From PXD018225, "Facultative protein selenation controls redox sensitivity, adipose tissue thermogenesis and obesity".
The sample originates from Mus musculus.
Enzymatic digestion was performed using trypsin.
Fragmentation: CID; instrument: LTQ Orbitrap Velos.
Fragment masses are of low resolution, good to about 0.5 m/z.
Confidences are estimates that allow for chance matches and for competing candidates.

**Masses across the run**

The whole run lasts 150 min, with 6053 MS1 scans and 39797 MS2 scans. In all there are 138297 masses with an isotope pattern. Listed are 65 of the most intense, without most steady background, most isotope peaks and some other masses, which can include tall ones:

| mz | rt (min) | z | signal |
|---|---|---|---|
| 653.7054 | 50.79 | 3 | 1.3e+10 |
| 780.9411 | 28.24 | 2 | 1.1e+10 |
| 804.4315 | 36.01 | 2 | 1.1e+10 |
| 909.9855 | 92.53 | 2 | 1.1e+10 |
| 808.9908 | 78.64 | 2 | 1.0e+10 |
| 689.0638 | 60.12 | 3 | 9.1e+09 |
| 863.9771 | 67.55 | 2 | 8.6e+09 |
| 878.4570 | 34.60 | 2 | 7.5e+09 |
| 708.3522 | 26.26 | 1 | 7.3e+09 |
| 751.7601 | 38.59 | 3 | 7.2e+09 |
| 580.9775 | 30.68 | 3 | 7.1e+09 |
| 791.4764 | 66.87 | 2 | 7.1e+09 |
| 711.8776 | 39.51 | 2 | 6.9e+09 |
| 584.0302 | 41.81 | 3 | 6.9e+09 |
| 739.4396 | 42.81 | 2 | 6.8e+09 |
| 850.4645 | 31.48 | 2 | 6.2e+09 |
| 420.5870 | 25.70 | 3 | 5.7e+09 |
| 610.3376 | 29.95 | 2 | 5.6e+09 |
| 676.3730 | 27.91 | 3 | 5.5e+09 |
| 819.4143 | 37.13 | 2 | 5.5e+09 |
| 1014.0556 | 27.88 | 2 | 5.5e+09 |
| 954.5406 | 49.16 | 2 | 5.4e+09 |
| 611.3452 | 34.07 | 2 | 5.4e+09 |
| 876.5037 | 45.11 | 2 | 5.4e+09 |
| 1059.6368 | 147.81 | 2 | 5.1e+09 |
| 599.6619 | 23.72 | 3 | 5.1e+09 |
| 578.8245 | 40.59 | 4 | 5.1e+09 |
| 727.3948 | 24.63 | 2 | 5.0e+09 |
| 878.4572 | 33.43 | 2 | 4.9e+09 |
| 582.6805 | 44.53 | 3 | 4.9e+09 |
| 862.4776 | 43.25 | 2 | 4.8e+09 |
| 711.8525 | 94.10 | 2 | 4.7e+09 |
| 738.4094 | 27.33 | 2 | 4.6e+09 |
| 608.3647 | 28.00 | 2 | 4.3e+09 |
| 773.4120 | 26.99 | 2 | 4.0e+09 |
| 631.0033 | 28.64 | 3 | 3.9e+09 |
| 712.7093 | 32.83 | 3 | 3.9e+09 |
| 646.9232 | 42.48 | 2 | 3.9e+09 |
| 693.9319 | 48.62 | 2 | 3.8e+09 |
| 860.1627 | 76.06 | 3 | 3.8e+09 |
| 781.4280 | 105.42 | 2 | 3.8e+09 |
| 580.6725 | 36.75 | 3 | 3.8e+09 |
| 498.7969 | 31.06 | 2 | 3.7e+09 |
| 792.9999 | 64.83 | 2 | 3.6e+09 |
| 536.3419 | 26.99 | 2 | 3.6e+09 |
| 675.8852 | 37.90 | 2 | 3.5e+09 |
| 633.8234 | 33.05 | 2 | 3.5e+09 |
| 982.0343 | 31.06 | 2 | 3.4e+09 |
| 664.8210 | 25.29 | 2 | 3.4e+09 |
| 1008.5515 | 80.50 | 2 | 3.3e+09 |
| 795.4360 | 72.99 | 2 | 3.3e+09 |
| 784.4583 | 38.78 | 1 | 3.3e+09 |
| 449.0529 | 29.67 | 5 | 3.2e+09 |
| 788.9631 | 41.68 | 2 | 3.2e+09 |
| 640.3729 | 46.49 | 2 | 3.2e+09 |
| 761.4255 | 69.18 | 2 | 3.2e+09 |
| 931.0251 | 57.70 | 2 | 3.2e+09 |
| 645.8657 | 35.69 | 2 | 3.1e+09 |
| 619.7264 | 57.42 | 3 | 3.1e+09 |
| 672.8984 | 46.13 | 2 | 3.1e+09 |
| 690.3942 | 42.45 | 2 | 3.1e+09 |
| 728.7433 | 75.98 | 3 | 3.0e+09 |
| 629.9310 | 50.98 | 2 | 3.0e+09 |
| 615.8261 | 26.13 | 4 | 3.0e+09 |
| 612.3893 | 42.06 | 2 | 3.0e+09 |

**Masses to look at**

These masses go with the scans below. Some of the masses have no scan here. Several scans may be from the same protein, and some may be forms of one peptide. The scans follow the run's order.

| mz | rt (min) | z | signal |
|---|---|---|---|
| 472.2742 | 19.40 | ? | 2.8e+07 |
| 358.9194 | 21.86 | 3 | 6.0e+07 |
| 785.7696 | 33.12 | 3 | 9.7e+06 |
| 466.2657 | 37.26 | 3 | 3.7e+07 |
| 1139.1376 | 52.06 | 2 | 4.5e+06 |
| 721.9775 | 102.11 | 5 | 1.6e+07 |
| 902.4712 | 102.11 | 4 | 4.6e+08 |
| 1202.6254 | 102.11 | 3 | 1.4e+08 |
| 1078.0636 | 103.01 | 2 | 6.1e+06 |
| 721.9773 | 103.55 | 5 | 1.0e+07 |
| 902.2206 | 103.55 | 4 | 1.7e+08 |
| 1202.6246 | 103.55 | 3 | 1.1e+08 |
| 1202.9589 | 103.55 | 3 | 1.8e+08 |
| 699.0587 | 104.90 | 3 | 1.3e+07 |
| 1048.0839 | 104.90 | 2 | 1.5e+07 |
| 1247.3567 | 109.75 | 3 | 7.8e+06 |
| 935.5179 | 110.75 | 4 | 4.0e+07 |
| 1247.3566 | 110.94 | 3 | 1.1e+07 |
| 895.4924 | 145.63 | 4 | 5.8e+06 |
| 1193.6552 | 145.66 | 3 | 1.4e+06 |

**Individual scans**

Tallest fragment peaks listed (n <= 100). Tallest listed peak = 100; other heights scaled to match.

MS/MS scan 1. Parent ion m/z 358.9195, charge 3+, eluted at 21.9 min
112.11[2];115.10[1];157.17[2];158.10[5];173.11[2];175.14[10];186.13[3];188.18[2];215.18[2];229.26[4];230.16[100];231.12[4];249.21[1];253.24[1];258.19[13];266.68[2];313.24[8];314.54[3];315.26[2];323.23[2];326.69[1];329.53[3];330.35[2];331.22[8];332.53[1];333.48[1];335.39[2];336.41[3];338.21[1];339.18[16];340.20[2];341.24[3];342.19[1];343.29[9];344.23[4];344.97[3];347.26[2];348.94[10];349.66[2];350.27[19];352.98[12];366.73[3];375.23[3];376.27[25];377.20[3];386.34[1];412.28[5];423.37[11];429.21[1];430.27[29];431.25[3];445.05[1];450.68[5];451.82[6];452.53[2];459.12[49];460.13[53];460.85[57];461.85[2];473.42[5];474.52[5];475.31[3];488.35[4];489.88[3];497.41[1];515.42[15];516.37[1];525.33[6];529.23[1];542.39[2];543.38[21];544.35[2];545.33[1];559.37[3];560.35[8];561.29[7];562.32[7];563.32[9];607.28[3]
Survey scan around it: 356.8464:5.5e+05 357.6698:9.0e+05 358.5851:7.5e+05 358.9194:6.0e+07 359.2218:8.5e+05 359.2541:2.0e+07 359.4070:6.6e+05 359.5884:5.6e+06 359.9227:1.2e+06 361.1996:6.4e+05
Sequence: not identified

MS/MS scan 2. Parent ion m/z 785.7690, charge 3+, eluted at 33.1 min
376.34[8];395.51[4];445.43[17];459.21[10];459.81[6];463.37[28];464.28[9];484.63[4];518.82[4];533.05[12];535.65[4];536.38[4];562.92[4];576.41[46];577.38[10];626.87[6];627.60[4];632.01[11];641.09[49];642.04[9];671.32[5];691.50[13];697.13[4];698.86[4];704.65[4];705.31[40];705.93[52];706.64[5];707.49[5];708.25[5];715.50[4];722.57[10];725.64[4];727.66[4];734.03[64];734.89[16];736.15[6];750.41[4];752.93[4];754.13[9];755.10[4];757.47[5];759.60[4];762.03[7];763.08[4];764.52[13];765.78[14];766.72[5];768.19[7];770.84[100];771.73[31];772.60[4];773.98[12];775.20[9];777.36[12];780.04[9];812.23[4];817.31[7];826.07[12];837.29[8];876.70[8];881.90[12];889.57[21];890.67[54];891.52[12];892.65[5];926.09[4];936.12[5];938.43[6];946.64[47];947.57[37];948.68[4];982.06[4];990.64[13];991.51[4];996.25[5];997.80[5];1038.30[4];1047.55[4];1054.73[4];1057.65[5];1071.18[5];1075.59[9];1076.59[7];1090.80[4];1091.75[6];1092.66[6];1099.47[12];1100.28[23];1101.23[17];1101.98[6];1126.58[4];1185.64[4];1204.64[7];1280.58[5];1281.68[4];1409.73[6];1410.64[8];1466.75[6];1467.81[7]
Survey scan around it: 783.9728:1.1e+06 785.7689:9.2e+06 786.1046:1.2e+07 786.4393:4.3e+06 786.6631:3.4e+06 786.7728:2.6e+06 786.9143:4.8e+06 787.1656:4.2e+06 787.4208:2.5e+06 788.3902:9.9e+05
Sequence: (tmt)-K(tmt)MAQFSEEGPSELSK(tmt), 0.99
Fragment matches:
376.34  y1
445.43  y6++ or y2-H2O
459.21  b4++
463.37  y2
464.28  y2 iso1
533.05  b5++
576.41  y3
577.38  y3 iso1
632.01  b7-H2O++
641.09  b7++
705.31  b8++ or y4
734.03  b9++
780.04  prec-H2O+++
826.07  b11++
889.57  y6
890.67  b12++
946.64  y7
947.57  y7 iso1
990.64  b14++
1057.65  y8-H2O
1075.59  y8
1076.59  y8 iso1
1204.64  y9
1409.73  b8
1466.75  b9

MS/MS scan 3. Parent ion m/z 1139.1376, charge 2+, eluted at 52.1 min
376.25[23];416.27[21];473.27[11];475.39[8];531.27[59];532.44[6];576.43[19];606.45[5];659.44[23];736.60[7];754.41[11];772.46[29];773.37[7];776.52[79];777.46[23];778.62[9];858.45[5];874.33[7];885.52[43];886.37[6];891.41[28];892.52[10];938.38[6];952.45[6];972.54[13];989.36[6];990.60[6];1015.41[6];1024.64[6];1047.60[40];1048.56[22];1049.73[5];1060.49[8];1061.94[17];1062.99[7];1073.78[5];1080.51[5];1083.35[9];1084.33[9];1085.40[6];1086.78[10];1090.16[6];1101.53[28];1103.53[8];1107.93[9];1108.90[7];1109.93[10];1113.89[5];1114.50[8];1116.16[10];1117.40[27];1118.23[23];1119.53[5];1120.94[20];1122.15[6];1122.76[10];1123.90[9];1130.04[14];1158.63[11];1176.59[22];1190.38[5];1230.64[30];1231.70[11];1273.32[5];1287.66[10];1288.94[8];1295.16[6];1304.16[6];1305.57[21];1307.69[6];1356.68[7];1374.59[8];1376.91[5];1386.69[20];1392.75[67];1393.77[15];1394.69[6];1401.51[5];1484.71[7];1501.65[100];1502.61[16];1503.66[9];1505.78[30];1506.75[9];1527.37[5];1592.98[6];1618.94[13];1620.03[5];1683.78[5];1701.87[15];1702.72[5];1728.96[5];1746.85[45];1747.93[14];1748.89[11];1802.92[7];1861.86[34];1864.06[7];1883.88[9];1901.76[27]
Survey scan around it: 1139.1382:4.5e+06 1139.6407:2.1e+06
Sequence: ADDK(tmt)LISEEGVDSLTVK(tmt), 0.99
Fragment matches:
376.25  y1
475.39  y2
576.43  y3
659.44  b4
754.41  b5-H2O
772.46  b5
773.37  b5 iso1
776.52  y5
777.46  y5 iso1
885.52  b6
886.37  b6 iso1
891.41  y6
892.52  y6 iso1
972.54  b7
990.60  y7
1047.60  y8
1048.56  y8 iso1
1101.53  b8
1103.53  y16++
1130.04  prec-H2O++
1158.63  y9-H2O
1176.59  y9
1230.64  b9
1231.70  b9 iso1
1287.66  b10
1305.57  y10
1386.69  b11
1392.75  y11
1393.77  y11 iso1
1484.71  b12-NH3
1501.65  b12
1502.61  b12 iso1
1505.78  y12
1506.75  y12 iso1
1618.94  y13
1620.03  y13 iso1
1683.78  b14-H2O
1701.87  b14
1702.72  b14 iso1
1802.92  b15
1883.88  b16-H2O

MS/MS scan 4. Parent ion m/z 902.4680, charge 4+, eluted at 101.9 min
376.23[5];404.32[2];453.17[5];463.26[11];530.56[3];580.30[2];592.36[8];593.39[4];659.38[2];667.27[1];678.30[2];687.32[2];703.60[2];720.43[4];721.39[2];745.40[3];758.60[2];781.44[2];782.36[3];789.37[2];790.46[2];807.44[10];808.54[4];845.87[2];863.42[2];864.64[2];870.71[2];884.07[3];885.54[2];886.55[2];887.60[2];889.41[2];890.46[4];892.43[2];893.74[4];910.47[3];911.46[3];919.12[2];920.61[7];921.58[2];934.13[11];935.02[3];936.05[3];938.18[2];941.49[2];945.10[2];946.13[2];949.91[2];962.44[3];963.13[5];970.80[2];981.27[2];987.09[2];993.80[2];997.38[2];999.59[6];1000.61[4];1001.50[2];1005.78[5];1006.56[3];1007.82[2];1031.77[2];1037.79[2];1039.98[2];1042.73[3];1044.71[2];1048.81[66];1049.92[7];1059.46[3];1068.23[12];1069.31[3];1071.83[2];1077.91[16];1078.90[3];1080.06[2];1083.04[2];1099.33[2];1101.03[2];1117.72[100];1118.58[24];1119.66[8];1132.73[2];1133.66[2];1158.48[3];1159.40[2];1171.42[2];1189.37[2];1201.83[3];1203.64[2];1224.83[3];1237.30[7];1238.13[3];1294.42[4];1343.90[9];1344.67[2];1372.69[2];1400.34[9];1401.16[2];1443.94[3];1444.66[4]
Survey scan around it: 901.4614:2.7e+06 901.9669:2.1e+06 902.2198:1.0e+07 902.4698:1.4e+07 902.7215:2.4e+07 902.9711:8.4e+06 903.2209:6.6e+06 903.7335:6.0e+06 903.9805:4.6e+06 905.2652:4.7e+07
Sequence: (tmt)-GSNTC(nem)ELVFEDC(nem)K(tmt)VPAANVLSQESK(tmt) picked at isotope +1, 0.85 or (tmt)-GSNTC(nem)ELVFEDC(nem)K(tmt)VPAAN(deam)VLSQESK(tmt), 0.10
Deamidation and a 13C precursor both add about 1 Da.
Fragment matches for the leading candidate:
376.23  y1
463.26  y2
592.36  y3
593.39  y3 iso1
720.43  y4
721.39  y4 iso1
807.44  y5
808.54  y5 iso1
920.61  y6
921.58  y6 iso1
1048.81  b23+++
1059.46  b7
1068.23  b13++
1117.72  b14++
1133.66  y8
1158.48  b8
1159.40  b8 iso1
1224.83  y17++
1237.30  b17++
1343.90  b19++
1372.69  y11
1400.34  b20++

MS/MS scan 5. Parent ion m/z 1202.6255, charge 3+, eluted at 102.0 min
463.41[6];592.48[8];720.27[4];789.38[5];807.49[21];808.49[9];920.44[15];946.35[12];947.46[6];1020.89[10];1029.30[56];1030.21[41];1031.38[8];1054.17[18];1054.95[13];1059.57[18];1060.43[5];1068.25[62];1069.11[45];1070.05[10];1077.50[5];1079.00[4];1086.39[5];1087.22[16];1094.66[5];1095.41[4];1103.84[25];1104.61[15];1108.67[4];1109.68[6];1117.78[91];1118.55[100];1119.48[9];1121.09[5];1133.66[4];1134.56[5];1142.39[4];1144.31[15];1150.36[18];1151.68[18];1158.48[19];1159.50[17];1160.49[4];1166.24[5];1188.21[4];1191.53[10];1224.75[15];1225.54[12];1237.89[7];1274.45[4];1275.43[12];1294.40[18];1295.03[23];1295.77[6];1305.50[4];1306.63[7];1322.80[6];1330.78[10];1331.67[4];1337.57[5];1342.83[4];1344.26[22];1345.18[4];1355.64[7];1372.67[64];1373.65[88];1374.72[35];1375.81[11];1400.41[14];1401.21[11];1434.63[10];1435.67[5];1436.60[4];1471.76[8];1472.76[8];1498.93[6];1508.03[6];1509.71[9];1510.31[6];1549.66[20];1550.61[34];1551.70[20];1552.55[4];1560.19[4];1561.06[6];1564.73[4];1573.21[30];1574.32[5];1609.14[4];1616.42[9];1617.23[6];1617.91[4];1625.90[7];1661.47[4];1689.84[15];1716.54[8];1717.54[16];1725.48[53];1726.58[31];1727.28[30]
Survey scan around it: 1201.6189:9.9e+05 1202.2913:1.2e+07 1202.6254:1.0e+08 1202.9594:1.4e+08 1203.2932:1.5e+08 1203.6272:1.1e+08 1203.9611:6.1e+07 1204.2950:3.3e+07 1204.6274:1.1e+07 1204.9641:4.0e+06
Sequence: (tmt)-GSNTC(nem)ELVFEDC(nem)K(tmt)VPAANVLSQESK(tmt), 0.99
Fragment matches:
463.41  y2
592.48  y3
720.27  y4
807.49  y5
808.49  y5 iso1
920.44  y6
946.35  b6
947.46  b6 iso1
1029.30  y14++
1068.25  b13++
1117.78  b14++
1133.66  y8
1158.48  b8
1166.24  b15++
1224.75  y17++
1275.43  y10
1294.40  b18++
1305.50  b9
1330.78  y19++
1372.67  y11
1400.41  b20++
1434.63  b10
1435.67  b10 iso1
1471.76  y12
1472.76  y12 iso1
1509.71  y21++
1549.66  b11

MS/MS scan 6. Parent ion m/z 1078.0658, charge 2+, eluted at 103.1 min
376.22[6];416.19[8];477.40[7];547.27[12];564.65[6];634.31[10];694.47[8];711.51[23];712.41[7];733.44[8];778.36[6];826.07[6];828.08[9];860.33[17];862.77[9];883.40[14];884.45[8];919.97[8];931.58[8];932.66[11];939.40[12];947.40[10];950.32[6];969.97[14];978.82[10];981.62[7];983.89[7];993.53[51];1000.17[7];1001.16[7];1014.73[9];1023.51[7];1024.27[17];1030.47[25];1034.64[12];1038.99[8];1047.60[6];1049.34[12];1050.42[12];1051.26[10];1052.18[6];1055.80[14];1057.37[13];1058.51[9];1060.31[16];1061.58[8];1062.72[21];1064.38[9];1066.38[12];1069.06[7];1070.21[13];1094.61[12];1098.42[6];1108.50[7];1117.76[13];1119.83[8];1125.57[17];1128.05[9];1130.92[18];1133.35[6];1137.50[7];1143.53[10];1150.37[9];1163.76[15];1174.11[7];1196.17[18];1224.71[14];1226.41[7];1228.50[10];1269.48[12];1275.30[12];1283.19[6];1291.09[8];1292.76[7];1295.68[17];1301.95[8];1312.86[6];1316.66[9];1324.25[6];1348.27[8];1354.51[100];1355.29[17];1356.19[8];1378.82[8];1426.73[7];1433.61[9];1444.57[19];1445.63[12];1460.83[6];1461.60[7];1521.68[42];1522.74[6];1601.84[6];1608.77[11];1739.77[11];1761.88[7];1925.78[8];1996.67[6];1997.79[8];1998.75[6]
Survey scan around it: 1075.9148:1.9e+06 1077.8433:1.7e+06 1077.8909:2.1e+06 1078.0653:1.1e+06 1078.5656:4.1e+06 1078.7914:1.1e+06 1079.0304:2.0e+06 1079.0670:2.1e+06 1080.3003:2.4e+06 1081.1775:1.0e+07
Sequence: (tmt)-WMSPEAVLEGDFSTK(tmt), 0.99
Fragment matches:
376.22  y1
416.19  b1
477.40  y2
547.27  b2
634.31  b3
694.47  y4-NH3
711.51  y4
712.41  y4 iso1
860.33  b5
883.40  y6
884.45  y6 iso1
931.58  b6
1030.47  b7
1069.06  prec-H2O++
1108.50  y8-NH3
1125.57  y8
1143.53  b8
1224.71  y9
1295.68  y10
1426.73  b11-H2O
1444.57  b11
1445.63  b11 iso1
1521.68  y12
1522.74  y12 iso1
1608.77  y13
1739.77  y14
1761.88  b14-H2O

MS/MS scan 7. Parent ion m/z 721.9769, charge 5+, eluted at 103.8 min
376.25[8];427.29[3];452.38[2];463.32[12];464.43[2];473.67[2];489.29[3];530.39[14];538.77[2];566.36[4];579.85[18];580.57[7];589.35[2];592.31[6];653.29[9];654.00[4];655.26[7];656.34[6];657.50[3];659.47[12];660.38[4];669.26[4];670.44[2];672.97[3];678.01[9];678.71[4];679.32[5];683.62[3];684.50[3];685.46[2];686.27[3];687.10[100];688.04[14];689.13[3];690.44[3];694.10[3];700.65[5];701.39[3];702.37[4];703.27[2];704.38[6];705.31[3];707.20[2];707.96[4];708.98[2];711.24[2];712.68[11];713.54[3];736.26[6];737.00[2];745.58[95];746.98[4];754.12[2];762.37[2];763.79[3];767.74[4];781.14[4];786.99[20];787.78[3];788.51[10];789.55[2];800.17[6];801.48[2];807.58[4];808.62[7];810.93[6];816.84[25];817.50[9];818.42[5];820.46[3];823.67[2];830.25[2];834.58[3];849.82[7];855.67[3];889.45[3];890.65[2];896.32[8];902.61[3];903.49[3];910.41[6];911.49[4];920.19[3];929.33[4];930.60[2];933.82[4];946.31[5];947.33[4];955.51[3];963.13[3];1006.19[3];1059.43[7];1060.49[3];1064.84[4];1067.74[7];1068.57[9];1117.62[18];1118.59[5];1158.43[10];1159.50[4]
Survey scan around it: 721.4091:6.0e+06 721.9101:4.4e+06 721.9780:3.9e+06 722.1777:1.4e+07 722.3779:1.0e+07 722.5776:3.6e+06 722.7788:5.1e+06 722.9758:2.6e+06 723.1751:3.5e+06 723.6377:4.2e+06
The same neutral mass as scan 5, at another charge, but 2 min later. Shared peaks include that scan's b6, b8, b14++, y2 and y3.
Sequence: (tmt)-GSNTC(nem)ELVFEDC(nem)K(tmt)VPAANVLSQESK(tmt), 0.99
Fragment matches:
376.25  y1
463.32  y2
464.43  y2 iso1
530.39  b7++
579.85  b8++
589.35  b4
592.31  y3
653.29  b9++
687.10  y11++
816.84  y17+++
817.50  b5
818.42  b5 iso1
946.31  b6
947.33  b6 iso1
1059.43  b7
1060.49  b7 iso1
1117.62  b14++
1158.43  b8
1159.50  b8 iso1

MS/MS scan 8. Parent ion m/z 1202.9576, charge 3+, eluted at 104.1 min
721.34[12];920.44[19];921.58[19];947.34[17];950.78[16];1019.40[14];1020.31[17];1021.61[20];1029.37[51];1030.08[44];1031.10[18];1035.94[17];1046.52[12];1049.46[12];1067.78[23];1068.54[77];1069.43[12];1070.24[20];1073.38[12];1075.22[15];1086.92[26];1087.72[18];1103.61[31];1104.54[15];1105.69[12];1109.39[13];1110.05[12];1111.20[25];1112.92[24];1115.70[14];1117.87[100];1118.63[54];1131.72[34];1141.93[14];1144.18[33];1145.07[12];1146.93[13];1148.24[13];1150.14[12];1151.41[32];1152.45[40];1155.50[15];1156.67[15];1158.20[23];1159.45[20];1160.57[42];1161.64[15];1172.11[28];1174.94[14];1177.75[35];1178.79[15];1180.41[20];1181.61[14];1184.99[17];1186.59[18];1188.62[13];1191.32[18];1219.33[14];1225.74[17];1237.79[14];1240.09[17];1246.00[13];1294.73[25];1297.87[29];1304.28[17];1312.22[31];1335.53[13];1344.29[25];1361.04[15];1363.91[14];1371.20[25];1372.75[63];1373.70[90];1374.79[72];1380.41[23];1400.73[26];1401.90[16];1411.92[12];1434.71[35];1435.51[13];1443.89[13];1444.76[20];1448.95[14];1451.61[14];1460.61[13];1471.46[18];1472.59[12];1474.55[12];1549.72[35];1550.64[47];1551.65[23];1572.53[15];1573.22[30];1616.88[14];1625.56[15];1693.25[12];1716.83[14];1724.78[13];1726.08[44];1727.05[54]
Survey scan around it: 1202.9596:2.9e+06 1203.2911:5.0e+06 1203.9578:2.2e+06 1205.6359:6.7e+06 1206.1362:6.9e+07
Against scan 5, this peptide measures about 1.00 Da heavier. Recurring here: that scan's b13++, b14++, b18++, b20++, y6, y11 and y14++.
Sequence: (tmt)-GSN(deam)TC(nem)ELVFEDC(nem)K(tmt)VPAANVLSQESK(tmt), 0.85 or anything else, 0.15
Fragment matches:
920.44  y6
947.34  b6
1019.40  y7
1029.37  y14++
1068.54  b13++
1086.92  y15++
1117.87  b14++
1151.41  y16++
1237.79  b17++
1294.73  b18++
1344.29  b19++
1372.75  y11
1400.73  b20++
1550.64  b11
1551.65  b11 iso1

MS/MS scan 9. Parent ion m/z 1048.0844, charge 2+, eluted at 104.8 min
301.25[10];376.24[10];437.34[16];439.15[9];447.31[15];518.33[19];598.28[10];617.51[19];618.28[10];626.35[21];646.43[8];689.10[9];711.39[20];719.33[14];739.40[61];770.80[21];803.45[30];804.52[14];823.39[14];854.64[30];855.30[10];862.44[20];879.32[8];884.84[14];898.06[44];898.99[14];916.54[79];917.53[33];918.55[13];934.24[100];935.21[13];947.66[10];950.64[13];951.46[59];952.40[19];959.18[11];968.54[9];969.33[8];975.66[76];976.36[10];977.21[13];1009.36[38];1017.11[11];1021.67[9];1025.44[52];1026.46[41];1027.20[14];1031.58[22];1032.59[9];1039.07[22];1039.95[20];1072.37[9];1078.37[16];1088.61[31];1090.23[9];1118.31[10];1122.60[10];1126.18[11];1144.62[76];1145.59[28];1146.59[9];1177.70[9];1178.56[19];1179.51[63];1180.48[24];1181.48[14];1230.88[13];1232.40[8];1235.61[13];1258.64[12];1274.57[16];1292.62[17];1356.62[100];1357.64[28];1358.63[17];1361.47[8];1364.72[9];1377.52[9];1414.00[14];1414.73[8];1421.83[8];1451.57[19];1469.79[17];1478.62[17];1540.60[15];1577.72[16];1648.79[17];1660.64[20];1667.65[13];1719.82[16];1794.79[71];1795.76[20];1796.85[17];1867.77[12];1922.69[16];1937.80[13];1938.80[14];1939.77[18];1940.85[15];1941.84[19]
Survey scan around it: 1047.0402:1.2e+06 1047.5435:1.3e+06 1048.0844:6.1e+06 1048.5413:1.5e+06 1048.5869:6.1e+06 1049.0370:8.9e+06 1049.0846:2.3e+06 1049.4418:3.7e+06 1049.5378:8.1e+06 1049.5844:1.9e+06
Sequence: (tmt)-APC(nem)LPDLDIGEVAAK(tmt), 0.99
Fragment matches:
301.25  b1
376.24  y1
447.31  y2
518.33  y3
598.28  a3
617.51  y4
626.35  b3
711.39  a4
739.40  b4
803.45  y6
804.52  y6 iso1
898.06  y14++
916.54  y7
917.53  y7 iso1
951.46  b6
952.40  b6 iso1
1031.58  y8
1032.59  y8 iso1
1039.07  prec-H2O++
1144.62  y9
1145.59  y9 iso1
1179.51  b8
1180.48  b8 iso1
1274.57  b9-H2O
1292.62  b9
1356.62  y11
1357.64  y11 iso1
1469.79  y12
1478.62  b11
1577.72  b12
1648.79  b13
1719.82  b14
1794.79  y14
1795.76  y14 iso1

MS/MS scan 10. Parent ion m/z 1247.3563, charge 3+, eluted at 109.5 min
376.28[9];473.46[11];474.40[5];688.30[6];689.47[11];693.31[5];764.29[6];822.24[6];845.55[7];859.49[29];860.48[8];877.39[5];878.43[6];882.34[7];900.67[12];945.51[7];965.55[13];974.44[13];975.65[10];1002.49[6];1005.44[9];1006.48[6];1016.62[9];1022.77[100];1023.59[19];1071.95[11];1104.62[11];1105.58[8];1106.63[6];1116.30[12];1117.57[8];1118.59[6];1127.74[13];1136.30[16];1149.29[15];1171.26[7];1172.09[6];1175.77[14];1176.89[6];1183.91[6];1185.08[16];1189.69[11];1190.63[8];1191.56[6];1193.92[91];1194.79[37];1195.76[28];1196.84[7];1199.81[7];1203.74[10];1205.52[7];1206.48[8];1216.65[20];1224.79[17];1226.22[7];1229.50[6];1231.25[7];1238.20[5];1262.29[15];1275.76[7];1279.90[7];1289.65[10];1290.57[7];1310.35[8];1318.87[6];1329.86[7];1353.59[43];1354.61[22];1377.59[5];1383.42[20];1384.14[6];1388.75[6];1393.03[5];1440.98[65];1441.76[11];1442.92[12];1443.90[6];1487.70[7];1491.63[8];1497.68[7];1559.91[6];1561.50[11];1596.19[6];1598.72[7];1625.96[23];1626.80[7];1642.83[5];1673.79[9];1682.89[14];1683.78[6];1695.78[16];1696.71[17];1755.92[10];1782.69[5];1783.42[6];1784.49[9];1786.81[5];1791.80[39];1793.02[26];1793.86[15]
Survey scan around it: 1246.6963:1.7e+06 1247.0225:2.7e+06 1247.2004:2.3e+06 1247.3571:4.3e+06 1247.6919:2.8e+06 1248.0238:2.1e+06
Sequence: (tmt)-EK(tmt)EELELLK(tmt)EDVQDYSEDLQEIK(tmt) picked at isotope +1, 0.99
Fragment matches:
376.28  y1
688.30  a2
845.55  b3
859.49  y5
860.48  y5 iso1
900.67  b9++
965.55  y20+++ or b10++
974.44  y6 or b4
1022.77  b11++
1071.95  b12++
1136.30  b13++
1149.29  y15++
1185.08  b14-NH3++ or b14-H2O++
1193.92  b14++
1205.52  y16++
1216.65  b6
1262.29  y17++
1318.87  b16++
1353.59  y9
1354.61  y9 iso1
1383.42  y19++ or b17++
1440.98  b18++
1561.50  b20++
1625.96  b21++
1673.79  b22-NH3++ or b22-H2O++
1695.78  y12
1696.71  y12 iso1

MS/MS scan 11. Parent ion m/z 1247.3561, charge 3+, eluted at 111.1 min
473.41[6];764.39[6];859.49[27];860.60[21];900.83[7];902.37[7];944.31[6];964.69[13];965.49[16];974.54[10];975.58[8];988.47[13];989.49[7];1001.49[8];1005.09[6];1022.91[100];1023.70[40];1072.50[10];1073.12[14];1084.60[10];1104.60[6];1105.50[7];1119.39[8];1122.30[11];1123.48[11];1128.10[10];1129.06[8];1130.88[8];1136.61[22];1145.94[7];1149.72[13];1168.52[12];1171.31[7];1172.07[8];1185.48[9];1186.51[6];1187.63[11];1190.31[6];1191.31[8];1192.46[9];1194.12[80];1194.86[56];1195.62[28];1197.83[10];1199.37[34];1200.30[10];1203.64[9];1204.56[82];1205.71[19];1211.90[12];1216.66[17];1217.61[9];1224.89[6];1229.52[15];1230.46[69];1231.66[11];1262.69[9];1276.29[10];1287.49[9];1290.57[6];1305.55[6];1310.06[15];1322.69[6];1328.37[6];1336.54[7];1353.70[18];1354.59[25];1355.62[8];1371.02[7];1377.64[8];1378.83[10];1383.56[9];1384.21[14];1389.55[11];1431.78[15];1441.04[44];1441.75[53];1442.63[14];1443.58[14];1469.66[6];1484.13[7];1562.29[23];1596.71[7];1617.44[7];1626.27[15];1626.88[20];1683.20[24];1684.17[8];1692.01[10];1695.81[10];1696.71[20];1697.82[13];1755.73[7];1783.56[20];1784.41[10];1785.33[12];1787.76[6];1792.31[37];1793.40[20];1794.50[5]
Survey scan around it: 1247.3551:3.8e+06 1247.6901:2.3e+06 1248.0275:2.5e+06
Sequence: (tmt)-EK(tmt)EELELLK(tmt)EDVQDYSEDLQ(deam)EIK(tmt), 0.55 or (tmt)-EK(tmt)EELELLK(tmt)EDVQ(deam)DYSEDLQEIK(tmt), 0.25 or (tmt)-EK(tmt)EELELLK(tmt)EDVQDYSEDLQEIK(tmt) picked at isotope +1, 0.10
Deamidation and a 13C precursor both add about 1 Da.
Fragment matches for the leading candidate:
974.54  b4
1022.91  b11++
1072.50  b12++
1104.60  y7
1136.61  b13++
1149.72  y15++
1194.12  b14++
1216.66  b6
1217.61  b6 iso1
1262.69  y17++
1336.54  y9-H2O
1354.59  y9
1355.62  y9 iso1
1384.21  y19++
1431.78  b18-H2O++
1441.04  b18++
1469.66  y10
1562.29  b20++
1617.44  b21-H2O++
1626.27  b21++
1696.71  y12
1697.82  y12 iso1

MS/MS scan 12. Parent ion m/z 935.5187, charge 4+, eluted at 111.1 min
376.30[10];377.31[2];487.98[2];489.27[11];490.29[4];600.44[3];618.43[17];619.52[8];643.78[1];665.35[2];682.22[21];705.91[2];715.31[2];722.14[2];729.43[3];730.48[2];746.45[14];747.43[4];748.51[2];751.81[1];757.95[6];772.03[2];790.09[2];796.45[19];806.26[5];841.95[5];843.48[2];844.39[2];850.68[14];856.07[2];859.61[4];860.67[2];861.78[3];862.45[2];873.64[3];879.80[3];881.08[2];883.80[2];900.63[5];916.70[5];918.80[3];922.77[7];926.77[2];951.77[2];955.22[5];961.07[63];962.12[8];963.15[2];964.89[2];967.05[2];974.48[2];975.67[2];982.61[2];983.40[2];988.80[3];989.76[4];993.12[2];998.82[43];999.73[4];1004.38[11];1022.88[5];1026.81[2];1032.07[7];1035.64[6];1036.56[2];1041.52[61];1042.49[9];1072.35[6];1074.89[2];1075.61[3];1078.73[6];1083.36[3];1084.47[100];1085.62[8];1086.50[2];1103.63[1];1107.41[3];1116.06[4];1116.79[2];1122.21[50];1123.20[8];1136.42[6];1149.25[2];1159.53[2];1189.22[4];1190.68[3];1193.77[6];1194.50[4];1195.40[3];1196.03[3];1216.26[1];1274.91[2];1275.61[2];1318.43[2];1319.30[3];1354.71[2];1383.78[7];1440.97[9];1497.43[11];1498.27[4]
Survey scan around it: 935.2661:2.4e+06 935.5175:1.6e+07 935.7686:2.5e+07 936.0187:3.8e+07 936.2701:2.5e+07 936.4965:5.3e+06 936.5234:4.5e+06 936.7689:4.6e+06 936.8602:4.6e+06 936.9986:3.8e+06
Sequence: (tmt)-EK(tmt)EELELLK(tmt)EDVQDYSEDLQEIK(tmt), 0.99
Fragment matches:
376.30  y1
377.31  y1 iso1
489.27  y2
490.29  y2 iso1
600.44  y3-H2O
618.43  y3
619.52  y3 iso1
682.22  b11+++
729.43  y4-NH3
730.48  y4-NH3 iso1
746.45  y4
747.43  y4 iso1
796.45  b14+++
850.68  b15+++
859.61  y5
860.67  y5 iso1
961.07  b18+++
998.82  b19+++
1041.52  b20+++
1072.35  b12++
1084.47  b21+++
1122.21  b22+++
1149.25  y15++
1190.68  y8
1193.77  b14++
1440.97  b18++
1497.43  b19++

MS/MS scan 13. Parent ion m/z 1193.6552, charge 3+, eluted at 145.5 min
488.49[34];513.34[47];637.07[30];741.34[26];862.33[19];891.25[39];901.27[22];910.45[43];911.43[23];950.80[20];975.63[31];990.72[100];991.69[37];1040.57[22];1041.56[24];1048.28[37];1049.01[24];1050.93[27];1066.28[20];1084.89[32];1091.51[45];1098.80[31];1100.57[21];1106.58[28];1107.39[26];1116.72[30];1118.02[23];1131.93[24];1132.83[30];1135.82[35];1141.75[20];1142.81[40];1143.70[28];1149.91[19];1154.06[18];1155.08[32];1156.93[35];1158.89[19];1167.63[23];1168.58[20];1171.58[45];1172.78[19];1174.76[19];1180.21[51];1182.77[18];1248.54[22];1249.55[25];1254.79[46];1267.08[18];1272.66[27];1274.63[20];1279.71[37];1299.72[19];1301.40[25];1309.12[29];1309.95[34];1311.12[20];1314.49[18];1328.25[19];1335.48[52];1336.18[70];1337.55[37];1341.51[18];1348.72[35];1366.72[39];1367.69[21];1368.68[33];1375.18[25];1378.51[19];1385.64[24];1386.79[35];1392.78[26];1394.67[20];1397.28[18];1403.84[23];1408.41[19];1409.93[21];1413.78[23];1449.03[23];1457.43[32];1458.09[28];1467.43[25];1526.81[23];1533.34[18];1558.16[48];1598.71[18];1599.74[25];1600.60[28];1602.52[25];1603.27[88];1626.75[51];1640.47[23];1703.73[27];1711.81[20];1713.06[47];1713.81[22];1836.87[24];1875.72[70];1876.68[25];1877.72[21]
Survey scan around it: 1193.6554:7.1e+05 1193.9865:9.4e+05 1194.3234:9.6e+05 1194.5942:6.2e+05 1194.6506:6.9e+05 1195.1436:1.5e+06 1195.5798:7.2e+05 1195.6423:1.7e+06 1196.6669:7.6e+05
Sequence: (tmt)-VHTVEDYQAIVDAEWNILYDK(tmt)LEK(tmt), 0.90
Fragment matches:
488.49  y4++
637.07  b9++
910.45  b6
911.43  b6 iso1
975.63  y4
990.72  y12++
1041.56  b16-H2O++
1048.28  y13++
1050.93  b16++
1154.06  y15++
1272.66  b9
1335.48  y18++
1366.72  y7
1385.64  b10
1392.78  y19++
1457.43  y20++
1599.74  b12
1600.60  b12 iso1
1602.52  b23++

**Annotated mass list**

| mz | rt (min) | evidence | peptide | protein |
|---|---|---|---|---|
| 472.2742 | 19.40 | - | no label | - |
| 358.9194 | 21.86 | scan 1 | no label | - |
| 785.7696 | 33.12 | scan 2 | (tmt)-K(tmt)MAQFSEEGPSELSK(tmt) | Pitpnm2 |
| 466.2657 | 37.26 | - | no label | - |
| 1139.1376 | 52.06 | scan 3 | ADDK(tmt)LISEEGVDSLTVK(tmt) | Letm1 |
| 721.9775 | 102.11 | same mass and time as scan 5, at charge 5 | (tmt)-GSNTC(nem)ELVFEDC(nem)K(tmt)VPAANVLSQESK(tmt) | Ivd |
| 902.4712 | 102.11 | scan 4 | (tmt)-GSNTC(nem)ELVFEDC(nem)K(tmt)VPAANVLSQESK(tmt) picked at isotope +1 | Ivd |
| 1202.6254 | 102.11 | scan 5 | (tmt)-GSNTC(nem)ELVFEDC(nem)K(tmt)VPAANVLSQESK(tmt) | Ivd |
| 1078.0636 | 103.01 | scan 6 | (tmt)-WMSPEAVLEGDFSTK(tmt) | Ptk7 |
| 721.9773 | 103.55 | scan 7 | (tmt)-GSNTC(nem)ELVFEDC(nem)K(tmt)VPAANVLSQESK(tmt) | Ivd |
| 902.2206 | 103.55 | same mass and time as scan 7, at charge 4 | (tmt)-GSNTC(nem)ELVFEDC(nem)K(tmt)VPAANVLSQESK(tmt) | Ivd |
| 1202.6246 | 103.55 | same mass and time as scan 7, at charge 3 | (tmt)-GSNTC(nem)ELVFEDC(nem)K(tmt)VPAANVLSQESK(tmt) | Ivd |
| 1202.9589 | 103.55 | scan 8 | (tmt)-GSN(deam)TC(nem)ELVFEDC(nem)K(tmt)VPAANVLSQESK(tmt) | Ivd |
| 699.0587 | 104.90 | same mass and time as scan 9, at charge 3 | (tmt)-APC(nem)LPDLDIGEVAAK(tmt) | Pitpnm2 |
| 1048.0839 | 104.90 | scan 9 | (tmt)-APC(nem)LPDLDIGEVAAK(tmt) | Pitpnm2 |
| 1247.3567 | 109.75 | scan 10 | (tmt)-EK(tmt)EELELLK(tmt)EDVQDYSEDLQEIK(tmt) picked at isotope +1 | Letm1 |
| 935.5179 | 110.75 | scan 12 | (tmt)-EK(tmt)EELELLK(tmt)EDVQDYSEDLQEIK(tmt) | Letm1 |
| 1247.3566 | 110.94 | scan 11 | (tmt)-EK(tmt)EELELLK(tmt)EDVQDYSEDLQ(deam)EIK(tmt) (uncertain) | Letm1 |
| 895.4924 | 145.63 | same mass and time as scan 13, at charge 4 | (tmt)-VHTVEDYQAIVDAEWNILYDK(tmt)LEK(tmt) | Cct7 |
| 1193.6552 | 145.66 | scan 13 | (tmt)-VHTVEDYQAIVDAEWNILYDK(tmt)LEK(tmt) | Cct7 |

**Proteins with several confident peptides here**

- Scans 2 and 9: 2 peptides of Membrane-associated phosphatidylinositol transfer protein 2 (Pitpnm2, Q6ZPQ6). These scans cover residues 256-270 and 886-900 of its 1335 residues.
- Scans 3, 10, 11 and 12: 2 peptides of Mitochondrial proton/calcium exchanger protein (Letm1, Q9Z2I0). These scans cover residues 356-372 and 564-586 of its 738 residues.